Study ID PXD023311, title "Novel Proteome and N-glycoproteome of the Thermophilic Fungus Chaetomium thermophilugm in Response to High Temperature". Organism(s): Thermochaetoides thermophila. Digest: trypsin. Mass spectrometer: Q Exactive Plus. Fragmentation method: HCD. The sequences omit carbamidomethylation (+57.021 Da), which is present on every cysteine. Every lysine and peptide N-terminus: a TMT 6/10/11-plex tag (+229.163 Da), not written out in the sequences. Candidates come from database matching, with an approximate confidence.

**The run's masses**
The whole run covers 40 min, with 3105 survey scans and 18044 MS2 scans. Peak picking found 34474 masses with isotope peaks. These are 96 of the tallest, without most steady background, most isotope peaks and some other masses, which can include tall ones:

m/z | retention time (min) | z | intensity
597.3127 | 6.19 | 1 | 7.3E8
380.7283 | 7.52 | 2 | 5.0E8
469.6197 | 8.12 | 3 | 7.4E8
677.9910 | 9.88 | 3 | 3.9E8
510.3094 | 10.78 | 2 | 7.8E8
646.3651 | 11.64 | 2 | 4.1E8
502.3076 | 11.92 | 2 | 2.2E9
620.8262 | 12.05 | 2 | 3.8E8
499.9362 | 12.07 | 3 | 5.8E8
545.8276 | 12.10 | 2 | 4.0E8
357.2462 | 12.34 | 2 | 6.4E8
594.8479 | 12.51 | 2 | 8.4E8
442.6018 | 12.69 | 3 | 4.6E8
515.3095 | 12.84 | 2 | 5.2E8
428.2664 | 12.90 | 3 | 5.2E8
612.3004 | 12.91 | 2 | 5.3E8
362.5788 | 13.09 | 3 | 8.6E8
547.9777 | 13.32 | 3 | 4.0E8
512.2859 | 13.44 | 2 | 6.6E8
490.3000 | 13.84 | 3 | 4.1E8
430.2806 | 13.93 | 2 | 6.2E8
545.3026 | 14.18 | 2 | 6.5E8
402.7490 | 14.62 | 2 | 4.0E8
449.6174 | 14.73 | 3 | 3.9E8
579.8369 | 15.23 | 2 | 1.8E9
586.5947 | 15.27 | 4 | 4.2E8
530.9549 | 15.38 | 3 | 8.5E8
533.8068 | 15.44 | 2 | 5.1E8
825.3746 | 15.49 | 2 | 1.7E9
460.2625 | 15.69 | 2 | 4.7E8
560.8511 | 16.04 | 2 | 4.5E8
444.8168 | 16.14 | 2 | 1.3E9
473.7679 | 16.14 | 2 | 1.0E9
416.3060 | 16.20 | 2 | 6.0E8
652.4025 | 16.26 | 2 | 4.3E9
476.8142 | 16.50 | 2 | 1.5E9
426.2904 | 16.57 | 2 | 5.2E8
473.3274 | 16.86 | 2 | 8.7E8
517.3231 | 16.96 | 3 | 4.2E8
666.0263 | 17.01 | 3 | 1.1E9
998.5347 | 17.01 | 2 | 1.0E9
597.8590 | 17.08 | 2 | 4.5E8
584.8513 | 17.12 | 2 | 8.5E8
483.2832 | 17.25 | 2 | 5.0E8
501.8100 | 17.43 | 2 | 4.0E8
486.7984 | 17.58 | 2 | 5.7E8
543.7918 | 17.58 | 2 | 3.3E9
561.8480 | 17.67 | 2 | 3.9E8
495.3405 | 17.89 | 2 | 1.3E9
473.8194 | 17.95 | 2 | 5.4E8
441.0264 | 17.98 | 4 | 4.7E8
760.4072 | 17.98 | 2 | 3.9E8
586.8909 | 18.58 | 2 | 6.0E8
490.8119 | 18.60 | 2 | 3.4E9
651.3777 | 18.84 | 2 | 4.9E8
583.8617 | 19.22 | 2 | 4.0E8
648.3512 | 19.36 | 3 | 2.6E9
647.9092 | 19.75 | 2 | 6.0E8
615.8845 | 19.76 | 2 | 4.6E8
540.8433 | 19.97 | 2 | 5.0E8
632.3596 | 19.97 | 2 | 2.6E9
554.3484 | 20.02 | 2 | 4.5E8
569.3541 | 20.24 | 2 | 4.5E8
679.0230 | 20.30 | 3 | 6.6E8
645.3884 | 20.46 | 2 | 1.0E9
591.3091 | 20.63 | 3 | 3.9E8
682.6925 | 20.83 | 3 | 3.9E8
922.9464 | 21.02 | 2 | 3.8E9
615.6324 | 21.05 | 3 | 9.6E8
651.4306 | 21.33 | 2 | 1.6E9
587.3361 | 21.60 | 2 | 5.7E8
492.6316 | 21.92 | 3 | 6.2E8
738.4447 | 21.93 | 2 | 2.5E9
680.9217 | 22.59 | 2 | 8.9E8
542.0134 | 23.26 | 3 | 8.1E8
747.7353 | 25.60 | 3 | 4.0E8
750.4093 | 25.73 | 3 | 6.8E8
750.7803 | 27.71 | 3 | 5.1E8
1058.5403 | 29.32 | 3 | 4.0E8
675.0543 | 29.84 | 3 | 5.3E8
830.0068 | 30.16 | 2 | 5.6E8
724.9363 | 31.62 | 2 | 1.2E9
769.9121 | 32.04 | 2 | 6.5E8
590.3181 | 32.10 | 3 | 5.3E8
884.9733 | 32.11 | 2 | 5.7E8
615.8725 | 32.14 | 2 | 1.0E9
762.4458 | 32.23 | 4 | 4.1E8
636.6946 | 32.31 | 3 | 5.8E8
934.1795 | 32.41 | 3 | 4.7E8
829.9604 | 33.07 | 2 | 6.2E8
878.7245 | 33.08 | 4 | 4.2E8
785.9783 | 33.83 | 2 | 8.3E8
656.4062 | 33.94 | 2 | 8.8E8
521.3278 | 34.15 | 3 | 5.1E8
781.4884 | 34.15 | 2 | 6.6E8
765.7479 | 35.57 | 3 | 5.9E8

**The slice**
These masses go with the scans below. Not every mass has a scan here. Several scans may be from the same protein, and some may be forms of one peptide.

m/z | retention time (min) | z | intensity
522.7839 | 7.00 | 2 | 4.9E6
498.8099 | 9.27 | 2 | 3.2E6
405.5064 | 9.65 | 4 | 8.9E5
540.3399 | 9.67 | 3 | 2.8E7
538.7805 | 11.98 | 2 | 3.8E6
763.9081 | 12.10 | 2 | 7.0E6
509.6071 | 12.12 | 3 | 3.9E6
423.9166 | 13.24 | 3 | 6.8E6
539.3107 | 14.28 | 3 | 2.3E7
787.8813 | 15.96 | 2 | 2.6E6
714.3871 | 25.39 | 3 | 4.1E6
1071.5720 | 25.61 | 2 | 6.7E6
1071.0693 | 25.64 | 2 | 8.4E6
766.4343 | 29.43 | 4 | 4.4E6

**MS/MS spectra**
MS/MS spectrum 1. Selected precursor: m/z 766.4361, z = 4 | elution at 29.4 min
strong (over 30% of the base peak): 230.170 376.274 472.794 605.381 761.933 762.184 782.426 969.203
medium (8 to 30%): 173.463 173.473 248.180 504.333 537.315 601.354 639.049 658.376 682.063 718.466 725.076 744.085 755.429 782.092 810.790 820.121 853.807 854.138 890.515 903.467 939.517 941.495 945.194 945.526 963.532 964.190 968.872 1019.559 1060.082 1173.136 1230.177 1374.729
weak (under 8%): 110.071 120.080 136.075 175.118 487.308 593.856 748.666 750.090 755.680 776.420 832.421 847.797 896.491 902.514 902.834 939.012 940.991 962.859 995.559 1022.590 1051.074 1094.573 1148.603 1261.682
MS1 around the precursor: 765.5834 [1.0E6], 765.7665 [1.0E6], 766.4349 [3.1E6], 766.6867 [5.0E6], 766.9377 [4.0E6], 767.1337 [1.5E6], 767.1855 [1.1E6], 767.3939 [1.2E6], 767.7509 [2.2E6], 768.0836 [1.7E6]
Assigned peaks: y1 +K at 376.274, y2 +Q at 504.333, y3 +T at 605.381, y4 +I at 718.466, y6 +GD at 890.515, y7 +E at 1019.559, y8 +E at 1148.603, y9 +L at 1261.682, y12++ +EKE at 939.012, y13++ +L at 995.559, y14++ +E at 1060.082, b4++ at 472.794, b5++ +E at 537.315, b6++ +L at 593.856, b7++ +E at 658.376, b9+++ +KE at 601.354, b10+++ +L at 639.049, b11++ +E at 1022.590, b11+++ at 682.063, b12+++ +E at 725.076, b13+++ +G at 744.085, b14++ +D at 1173.136, b14+++ at 782.426, b15+++ +I at 820.121, b16+++ +T at 853.807, b17+++ +Q at 896.491, y2-NH3 at 487.308, y14-H2O++ at 1051.074, p-H2O++++ at 761.933, p-NH3++++ at 762.184, whole tag at 230.170, b16+++ 13C at 854.138, y12++ 13C at 939.517
Peptide call: EKLDELEKELEEGDITQK (99%)
Protein: DMAP1-binding domain-containing protein (CTHT_0022200, G0S415, Chaetomium thermophilum)

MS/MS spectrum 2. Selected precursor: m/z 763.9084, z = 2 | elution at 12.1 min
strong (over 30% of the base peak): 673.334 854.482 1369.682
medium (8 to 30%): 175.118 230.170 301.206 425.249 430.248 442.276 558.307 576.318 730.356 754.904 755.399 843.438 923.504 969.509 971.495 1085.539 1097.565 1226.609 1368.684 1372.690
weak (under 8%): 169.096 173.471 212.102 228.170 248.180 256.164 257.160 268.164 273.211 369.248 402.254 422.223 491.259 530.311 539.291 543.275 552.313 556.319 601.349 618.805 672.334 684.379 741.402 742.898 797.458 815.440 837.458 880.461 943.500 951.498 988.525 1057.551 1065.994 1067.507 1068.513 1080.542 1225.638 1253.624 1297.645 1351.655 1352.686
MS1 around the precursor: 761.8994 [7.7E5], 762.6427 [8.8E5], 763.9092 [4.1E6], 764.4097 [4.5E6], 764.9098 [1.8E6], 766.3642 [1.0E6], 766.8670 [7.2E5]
Assigned peaks: y1 +R at 175.118, y4 +PAV at 442.276, y5 +N at 556.319, y6 +Q at 684.379, y7 +L at 797.458, y8 +G at 854.482, y9 +N[Deamidated] at 969.509, y10 +Q at 1097.565, y11 +E at 1226.609, b1 +A at 301.206, b2 +E at 430.248, b3 +Q at 558.307, b4 +N[Deamidated] at 673.334, b5 +G at 730.356, b6 +L at 843.438, b7 +Q at 971.495, b8 +N at 1085.539, b10 +PA at 1253.624, b11 +V at 1352.686, y2-NH3 at 257.160, y4-NH3 at 425.249, y5-NH3 at 539.291, y8-NH3 at 837.458, y10-NH3 at 1080.542, b8-NH3 at 1068.513, a1 at 273.211, a2 at 402.254, a3 at 530.311, a6 at 815.440, a7 at 943.500, a8 at 1057.551, a10 at 1225.638, p-H2O++ at 754.904, p-NH3++ at 755.399, internal PA at 169.096, internal NP at 212.102, internal PAV at 268.164, whole tag at 230.170
Peptide call: AEQN[Deamidated]GLQNPAVR (99%)
Protein: Myb-like domain-containing protein (CTHT_0006120, G0RYB7, Chaetomium thermophilum)

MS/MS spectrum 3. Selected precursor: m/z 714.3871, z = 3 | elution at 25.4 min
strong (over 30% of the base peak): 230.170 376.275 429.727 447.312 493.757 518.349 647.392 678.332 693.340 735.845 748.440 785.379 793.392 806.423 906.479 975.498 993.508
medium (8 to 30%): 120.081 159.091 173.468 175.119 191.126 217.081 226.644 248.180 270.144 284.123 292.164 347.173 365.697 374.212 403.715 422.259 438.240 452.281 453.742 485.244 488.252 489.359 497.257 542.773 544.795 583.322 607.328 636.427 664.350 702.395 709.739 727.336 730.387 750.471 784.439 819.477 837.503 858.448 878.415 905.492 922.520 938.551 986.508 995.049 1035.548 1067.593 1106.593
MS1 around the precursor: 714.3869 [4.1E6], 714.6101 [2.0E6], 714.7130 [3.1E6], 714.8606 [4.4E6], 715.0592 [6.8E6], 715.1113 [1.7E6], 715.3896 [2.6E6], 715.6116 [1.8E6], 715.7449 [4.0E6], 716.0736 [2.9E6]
Assigned peaks: y1 +K at 376.275, y2 +A at 447.312, y3 +A at 518.349, y4 +E at 647.392, y5 +T at 748.440, y6 +A at 819.477, y8 +SE at 1035.548, b3 +YVN[Deamidated] at 607.328, b4 +G at 664.350, b5 +E at 793.392, b6 +L at 906.479, b7 +S at 993.508, b8 +L at 1106.593, b7-H2O at 975.498, whole tag at 230.170
Peptide call: YVN[Deamidated]GELSLSEATEAAK (90%)
Protein: protein disulfide-isomerase (CTHT_0065740, G0SGB6, Chaetomium thermophilum)

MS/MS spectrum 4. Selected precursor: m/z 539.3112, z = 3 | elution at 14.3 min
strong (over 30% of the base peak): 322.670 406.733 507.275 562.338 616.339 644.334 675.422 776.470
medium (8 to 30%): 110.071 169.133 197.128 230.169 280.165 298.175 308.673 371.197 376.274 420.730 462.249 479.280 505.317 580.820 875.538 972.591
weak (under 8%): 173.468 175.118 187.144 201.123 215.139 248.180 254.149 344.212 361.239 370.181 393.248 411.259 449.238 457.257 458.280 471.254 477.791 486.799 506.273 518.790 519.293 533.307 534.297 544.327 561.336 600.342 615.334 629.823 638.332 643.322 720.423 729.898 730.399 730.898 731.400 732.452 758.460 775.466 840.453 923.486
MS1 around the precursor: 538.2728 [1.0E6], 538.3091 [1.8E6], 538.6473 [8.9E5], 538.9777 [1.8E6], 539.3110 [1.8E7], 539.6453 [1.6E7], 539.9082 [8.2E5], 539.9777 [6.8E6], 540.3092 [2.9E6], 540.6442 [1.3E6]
Assigned peaks: y1 +K at 376.274, y2 +E at 505.317, y3 +G at 562.338, y4 +I at 675.422, y5 +T at 776.470, y6 +V at 875.538, y7 +P at 972.591, y7++ at 486.799, b2 +GG at 344.212, b3 +Y at 507.275, b4 +H at 644.334, b4++ at 322.670, b5++ +P at 371.197, b6 +V at 840.453, b6++ at 420.730, b7++ +T at 471.254, y3-H2O at 544.327, y5-H2O at 758.460, y7-H2O++ at 477.791, b7-H2O at 923.486, b7-H2O++ at 462.249, b8-H2O++ at 518.790, a3 at 479.280, a4 at 616.339, p-H2O+++ at 533.307, internal PV-CO at 169.133, internal TI-CO at 187.144, internal PV at 197.128, internal VT at 201.123, internal TI at 215.139, internal PVT-H2O at 280.165, internal PVT at 298.175, internal PVTI at 411.259, imm(H) at 110.071, whole tag at 230.169, b8-H2O++ 13C at 519.293
Peptide call: GGYHPVTIGEK (99%)
Protein: non-specific serine/threonine protein kinase (CTHT_0004130, G0RZT6, Chaetomium thermophilum)

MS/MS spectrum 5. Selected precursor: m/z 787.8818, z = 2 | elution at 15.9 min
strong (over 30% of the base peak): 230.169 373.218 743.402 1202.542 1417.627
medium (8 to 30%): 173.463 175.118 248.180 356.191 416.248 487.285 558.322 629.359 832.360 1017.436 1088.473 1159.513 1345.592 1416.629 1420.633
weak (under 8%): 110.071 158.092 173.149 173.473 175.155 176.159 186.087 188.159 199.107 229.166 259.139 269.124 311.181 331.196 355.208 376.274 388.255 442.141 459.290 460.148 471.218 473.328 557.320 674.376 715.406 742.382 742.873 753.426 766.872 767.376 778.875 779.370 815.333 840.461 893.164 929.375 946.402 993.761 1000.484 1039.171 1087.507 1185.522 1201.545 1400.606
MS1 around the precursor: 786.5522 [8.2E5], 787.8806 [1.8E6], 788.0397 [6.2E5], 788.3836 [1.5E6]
Assigned peaks: y1 +R at 175.118, y3 +PT at 373.218, y7 at 832.360, y8 +N at 946.402, y9 +A at 1017.436, y10 +A at 1088.473, y11 +A at 1159.513, b1 +W at 416.248, b2 +A at 487.285, b3 +A at 558.322, b4 +A at 629.359, b5 +N at 743.402, b6 +P at 840.461, b7 +C at 1000.484, b8 +S at 1087.507, b9 +D at 1202.542, y1-NH3 at 158.092, y2-NH3 at 259.139, y3-H2O at 355.208, y3-NH3 at 356.191, y4-NH3 at 471.218, y7-NH3 at 815.333, y8-NH3 at 929.375, b9-NH3 at 1185.522, a1 at 388.255, a2 at 459.290, a5 at 715.406, p-H2O++ at 778.875, p-NH3++ at 779.370, internal AN at 186.087, internal PT at 199.107, internal PCSD at 460.148, whole tag at 230.169
Peptide call: WAAANPCSDPTR (99%)
Protein: Threonine dehydratase (CTHT_0048140, G0SAX5, Chaetomium thermophilum)

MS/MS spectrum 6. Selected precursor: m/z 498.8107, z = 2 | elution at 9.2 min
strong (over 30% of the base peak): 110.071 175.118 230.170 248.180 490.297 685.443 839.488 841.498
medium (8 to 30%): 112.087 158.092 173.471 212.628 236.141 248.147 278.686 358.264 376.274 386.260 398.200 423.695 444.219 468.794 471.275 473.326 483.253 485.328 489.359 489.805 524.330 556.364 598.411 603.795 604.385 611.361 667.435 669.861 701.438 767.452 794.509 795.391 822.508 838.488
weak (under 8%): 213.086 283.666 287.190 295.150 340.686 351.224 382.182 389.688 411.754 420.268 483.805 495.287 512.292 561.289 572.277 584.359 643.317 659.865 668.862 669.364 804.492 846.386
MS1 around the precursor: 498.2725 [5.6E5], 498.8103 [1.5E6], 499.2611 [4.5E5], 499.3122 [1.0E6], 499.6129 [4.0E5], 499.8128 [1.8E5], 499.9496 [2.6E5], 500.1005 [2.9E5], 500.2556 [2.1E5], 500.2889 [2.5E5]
Assigned peaks: y1 +R at 175.118, y4 +LSH at 512.292, y5 +V at 611.361, b1 +G at 287.190, b2 +V at 386.260, b3 +V at 485.328, b4 +L at 598.411, b5 +S at 685.443, b6 +H at 822.508, b6++ at 411.754, y1-NH3 at 158.092, y2-NH3 at 295.150, y3-NH3 at 382.182, b5-H2O at 667.435, b6-H2O at 804.492, a2 at 358.264, a6 at 794.509, p-H2O++ at 489.805, p-NH3++ at 490.297, imm(H) at 110.071, imm(R-NH3) at 112.087, whole tag at 230.170
Peptide call: GVVLSHR (99%)
Protein: DMAP1-binding domain-containing protein (CTHT_0022200, G0S415, Chaetomium thermophilum)

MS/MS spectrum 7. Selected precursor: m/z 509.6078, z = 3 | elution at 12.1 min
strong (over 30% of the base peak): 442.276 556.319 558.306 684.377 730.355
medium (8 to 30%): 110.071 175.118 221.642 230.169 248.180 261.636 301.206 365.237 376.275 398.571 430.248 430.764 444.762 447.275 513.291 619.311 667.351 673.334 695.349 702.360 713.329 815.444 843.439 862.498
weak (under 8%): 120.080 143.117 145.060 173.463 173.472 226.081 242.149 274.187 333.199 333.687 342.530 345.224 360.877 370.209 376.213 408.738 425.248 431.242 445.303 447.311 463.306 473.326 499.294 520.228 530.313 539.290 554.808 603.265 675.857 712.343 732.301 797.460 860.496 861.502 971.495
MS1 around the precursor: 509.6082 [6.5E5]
The same neutral mass as scan 2, in a different charge state and at about the same time. Recurring here: that scan's b5, b6, b7, y1, y4, y5, y6 and y7.
Assigned peaks: y1 +R at 175.118, y2 +V at 274.187, y3 +A at 345.224, y4 +P at 442.276, y4++ at 221.642, y5 +N at 556.319, y6 +Q at 684.377, y7 +L at 797.460, b1 +A at 301.206, b2 +E at 430.248, b3 +Q at 558.306, b4 +N[Deamidated] at 673.334, b5 +G at 730.355, b6 +L at 843.439, b7 +Q at 971.495, y4-NH3 at 425.248, y5-NH3 at 539.290, y6-NH3 at 667.351, b5-H2O at 712.343, b5-NH3 at 713.329, a3 at 530.313, a5 at 702.360, a6 at 815.444, internal LQ at 242.149, whole tag at 230.169
Peptide call: AEQN[Deamidated]GLQNPAVR (99%)
Protein: Myb-like domain-containing protein (CTHT_0006120, G0RYB7, Chaetomium thermophilum)

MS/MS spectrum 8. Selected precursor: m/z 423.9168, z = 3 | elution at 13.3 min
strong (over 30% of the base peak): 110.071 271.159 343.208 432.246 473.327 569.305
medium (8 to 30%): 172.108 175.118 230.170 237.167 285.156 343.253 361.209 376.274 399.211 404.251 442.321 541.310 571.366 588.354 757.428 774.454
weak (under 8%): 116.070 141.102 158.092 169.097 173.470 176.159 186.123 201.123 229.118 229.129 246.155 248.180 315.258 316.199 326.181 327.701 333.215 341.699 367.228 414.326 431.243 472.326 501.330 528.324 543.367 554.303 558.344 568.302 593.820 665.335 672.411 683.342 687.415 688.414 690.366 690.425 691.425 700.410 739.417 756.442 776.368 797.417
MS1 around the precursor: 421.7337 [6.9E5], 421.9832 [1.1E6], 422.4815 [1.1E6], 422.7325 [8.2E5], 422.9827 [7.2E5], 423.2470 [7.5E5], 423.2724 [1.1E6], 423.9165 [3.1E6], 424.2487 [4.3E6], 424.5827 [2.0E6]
Assigned peaks: y1 +K at 376.274, y2 +P at 473.327, y2++ at 237.167, y3 +D at 588.354, b1 +M at 361.209, b2 +A at 432.246, b3 +H at 569.305, b3++ at 285.156, b4++ +L at 341.699, b5 +D at 797.417, b5++ at 399.211, a1 at 333.215, a2 at 404.251, a3 at 541.310, internal LD-CO at 201.123, internal LD at 229.118, imm(H) at 110.071, whole tag at 230.170
Peptide call: MAHLDPK (99%)
Protein: Threonine dehydratase (CTHT_0048140, G0SAX5, Chaetomium thermophilum)

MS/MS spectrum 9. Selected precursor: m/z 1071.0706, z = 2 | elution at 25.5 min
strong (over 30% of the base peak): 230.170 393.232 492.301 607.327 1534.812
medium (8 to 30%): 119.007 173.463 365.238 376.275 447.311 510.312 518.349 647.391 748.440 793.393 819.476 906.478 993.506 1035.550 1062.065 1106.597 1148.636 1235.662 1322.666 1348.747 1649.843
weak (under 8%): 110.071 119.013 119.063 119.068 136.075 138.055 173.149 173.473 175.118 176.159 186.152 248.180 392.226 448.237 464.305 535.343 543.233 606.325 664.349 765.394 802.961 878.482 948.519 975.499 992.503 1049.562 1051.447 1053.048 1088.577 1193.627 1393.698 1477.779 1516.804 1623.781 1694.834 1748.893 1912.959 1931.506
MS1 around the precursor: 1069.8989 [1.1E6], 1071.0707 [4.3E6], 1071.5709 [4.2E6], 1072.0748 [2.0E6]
Same neutral mass as scan 3, at another charge and at about the same time. Shared peaks include that scan's b8, y1, y2, y3, y4, y5, y6 and y8.
Assigned peaks: y1 +K at 376.275, y2 +A at 447.311, y3 +A at 518.349, y4 +E at 647.391, y5 +T at 748.440, y6 +A at 819.476, y7 +E at 948.519, y8 +S at 1035.550, y9 +L at 1148.636, y10 +S at 1235.662, y11 +L at 1348.747, y12 +E at 1477.779, y13 +G at 1534.812, y14 +N[Deamidated] at 1649.843, y15 +V at 1748.893, b1 +Y at 393.232, b2 +V at 492.301, b3 +N[Deamidated] at 607.327, b4 +G at 664.349, b5 +E at 793.393, b6 +L at 906.478, b7 +S at 993.506, b8 +L at 1106.597, b9 +S at 1193.627, b10 +E at 1322.666, b11 +A at 1393.698, b13 +TE at 1623.781, b14 +A at 1694.834, y13-H2O at 1516.804, b7-H2O at 975.499, b8-H2O at 1088.577, a1 at 365.238, a2 at 464.305, a5 at 765.394, a6 at 878.482, p-H2O++ at 1062.065, imm(Y) at 136.075, whole tag at 230.170
Peptide call: YVN[Deamidated]GELSLSEATEAAK (99%)
Protein: protein disulfide-isomerase (CTHT_0065740, G0SGB6, Chaetomium thermophilum)

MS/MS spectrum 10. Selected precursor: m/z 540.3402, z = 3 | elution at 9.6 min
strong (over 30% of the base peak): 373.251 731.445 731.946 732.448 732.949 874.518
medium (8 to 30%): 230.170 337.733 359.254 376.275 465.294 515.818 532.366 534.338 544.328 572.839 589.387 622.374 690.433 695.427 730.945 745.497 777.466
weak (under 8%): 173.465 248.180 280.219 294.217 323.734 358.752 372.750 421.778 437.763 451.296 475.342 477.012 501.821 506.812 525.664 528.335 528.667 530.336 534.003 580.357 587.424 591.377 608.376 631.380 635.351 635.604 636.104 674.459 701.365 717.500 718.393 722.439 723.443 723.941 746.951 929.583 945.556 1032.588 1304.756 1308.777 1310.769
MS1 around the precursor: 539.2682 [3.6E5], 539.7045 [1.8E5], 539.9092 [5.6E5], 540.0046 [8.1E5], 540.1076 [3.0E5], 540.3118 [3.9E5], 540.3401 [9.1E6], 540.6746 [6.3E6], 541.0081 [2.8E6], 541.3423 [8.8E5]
Assigned peaks: y1 +K at 376.275, y2 +V at 475.342, y3 +G at 532.366, y4 +G at 589.387, y5 +T at 690.433, y6 +S at 777.466, y7 +P at 874.518, y7++ at 437.763, y8 +A at 945.556, y9 +S at 1032.588, b1 +K at 587.424, b1++ at 294.217, b2 +S at 674.459, b2++ at 337.733, b3 +A at 745.497, b3++ at 373.251, b4++ +P at 421.778, b5 +S at 929.583, b5++ at 465.294, b6++ +T at 515.818, b7++ +G at 544.328, b8++ +G at 572.839, b9++ +V at 622.374, b6-H2O++ at 506.812, a3 at 717.500, p-H2O+++ at 534.338, whole tag at 230.170
Peptide call: KSAPSTGGVK (99%)
Protein: Histone H3 (CTHT_0002980, G0RZH5, Chaetomium thermophilum)

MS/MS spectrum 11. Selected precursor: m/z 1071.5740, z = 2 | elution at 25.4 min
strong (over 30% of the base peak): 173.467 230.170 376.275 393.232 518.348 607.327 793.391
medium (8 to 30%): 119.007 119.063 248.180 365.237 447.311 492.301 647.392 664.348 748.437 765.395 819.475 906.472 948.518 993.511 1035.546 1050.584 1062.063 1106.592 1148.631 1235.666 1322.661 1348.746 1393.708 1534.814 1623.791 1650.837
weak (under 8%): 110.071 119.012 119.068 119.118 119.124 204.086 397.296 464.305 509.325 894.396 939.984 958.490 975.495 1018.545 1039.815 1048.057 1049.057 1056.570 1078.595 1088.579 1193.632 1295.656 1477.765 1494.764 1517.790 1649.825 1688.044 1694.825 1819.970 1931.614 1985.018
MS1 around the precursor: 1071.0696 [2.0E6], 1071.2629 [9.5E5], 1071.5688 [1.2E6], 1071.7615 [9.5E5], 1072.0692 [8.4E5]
Assigned peaks: y1 +K at 376.275, y2 +A at 447.311, y3 +A at 518.348, y4 +E at 647.392, y5 +T at 748.437, y6 +A at 819.475, y7 +E at 948.518, y8 +S at 1035.546, y9 +L at 1148.631, y10 +S at 1235.666, y11 +L at 1348.746, y13 +GE at 1534.814, y14 +N[Deamidated] at 1649.825, b1 +Y at 393.232, b2 +V at 492.301, b3 +N[Deamidated] at 607.327, b4 +G at 664.348, b5 +E at 793.391, b6 +L at 906.472, b7 +S at 993.511, b8 +L at 1106.592, b9 +S at 1193.632, b10 +E at 1322.661, b11 +A at 1393.708, b13 +TE at 1623.791, b14 +A at 1694.825, y13-NH3 at 1517.790, b7-H2O at 975.495, b8-H2O at 1088.579, a1 at 365.237, a2 at 464.305, a5 at 765.395, a8 at 1078.595, p-H2O++ at 1062.063, whole tag at 230.170, y14 13C at 1650.837
Peptide call: YVN[Deamidated]GELSLSEATEAAK as its M+1 isotope (90%)
Protein: protein disulfide-isomerase (CTHT_0065740, G0SGB6, Chaetomium thermophilum)

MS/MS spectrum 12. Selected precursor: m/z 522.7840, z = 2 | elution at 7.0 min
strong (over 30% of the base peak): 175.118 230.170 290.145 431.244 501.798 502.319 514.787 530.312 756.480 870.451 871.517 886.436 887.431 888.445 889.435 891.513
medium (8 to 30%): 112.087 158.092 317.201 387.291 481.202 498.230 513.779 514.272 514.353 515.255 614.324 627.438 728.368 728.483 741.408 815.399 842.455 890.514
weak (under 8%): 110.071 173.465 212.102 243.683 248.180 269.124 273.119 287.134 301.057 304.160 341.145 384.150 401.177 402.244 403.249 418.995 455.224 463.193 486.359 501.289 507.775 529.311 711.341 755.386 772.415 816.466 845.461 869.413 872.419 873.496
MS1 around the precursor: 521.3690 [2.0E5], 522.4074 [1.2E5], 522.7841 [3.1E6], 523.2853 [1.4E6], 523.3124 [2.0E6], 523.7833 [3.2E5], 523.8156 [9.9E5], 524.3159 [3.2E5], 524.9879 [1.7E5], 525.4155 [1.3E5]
Assigned peaks: y1 +R at 175.118, y2 +E at 304.160, y4 +PN at 515.255, y5 +V at 614.324, y6 +N at 728.368, b1 +S at 317.201, b2 +N at 431.244, b3 +V at 530.312, b5 +PN at 741.408, b6 +E at 870.451, y1-NH3 at 158.092, y2-NH3 at 287.134, y3-NH3 at 401.177, y4-NH3 at 498.230, y6-NH3 at 711.341, a2 at 403.249, a3 at 502.319, a6 at 842.455, p-H2O++ at 513.779, p-NH3++ at 514.272, internal PNE at 341.145, imm(R-NH3) at 112.087, whole tag at 230.170
Peptide call: SNVPNER (98%)
Protein: Threonine dehydratase (CTHT_0048140, G0SAX5, Chaetomium thermophilum)

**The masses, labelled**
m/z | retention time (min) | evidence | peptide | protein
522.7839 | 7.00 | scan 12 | SNVPNER | Threonine dehydratase (G0SAX5)
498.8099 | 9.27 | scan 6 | GVVLSHR | DMAP1-binding domain-containing protein (G0S415)
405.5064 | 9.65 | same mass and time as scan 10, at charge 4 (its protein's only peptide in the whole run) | KSAPSTGGVK | Histone H3 (G0RZH5) (rests on one peptide)
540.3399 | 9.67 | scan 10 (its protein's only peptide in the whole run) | KSAPSTGGVK | Histone H3 (G0RZH5) (rests on one peptide)
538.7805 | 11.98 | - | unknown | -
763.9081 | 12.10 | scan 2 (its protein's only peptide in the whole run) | AEQN[Deamidated]GLQNPAVR | Myb-like domain-containing protein (G0RYB7) (rests on one peptide)
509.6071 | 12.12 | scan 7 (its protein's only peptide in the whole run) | AEQN[Deamidated]GLQNPAVR | Myb-like domain-containing protein (G0RYB7) (rests on one peptide)
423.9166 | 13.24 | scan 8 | MAHLDPK | Threonine dehydratase (G0SAX5)
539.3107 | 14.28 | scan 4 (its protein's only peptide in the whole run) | GGYHPVTIGEK | non-specific serine/threonine protein kinase (G0RZT6) (rests on one peptide)
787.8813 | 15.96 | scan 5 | WAAANPCSDPTR | Threonine dehydratase (G0SAX5)
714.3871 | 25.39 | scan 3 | YVN[Deamidated]GELSLSEATEAAK | protein disulfide-isomerase (G0SGB6)
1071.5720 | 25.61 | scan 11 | YVN[Deamidated]GELSLSEATEAAK as its M+1 isotope | protein disulfide-isomerase (G0SGB6)
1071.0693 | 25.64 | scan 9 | YVN[Deamidated]GELSLSEATEAAK | protein disulfide-isomerase (G0SGB6)
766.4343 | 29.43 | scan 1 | EKLDELEKELEEGDITQK | DMAP1-binding domain-containing protein (G0S415)

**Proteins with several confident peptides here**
- Scans 1 and 6: 2 peptides of DMAP1-binding domain-containing protein (CTHT_0022200, G0S415, Chaetomium thermophilum). These scans cover residues 10-27 and 449-455 of its 1799 residues.
- Scans 5, 8 and 12: 3 peptides of Threonine dehydratase (CTHT_0048140, G0SAX5, Chaetomium thermophilum). These scans cover residues 130-136, 361-372 and 496-502 of its 583 residues.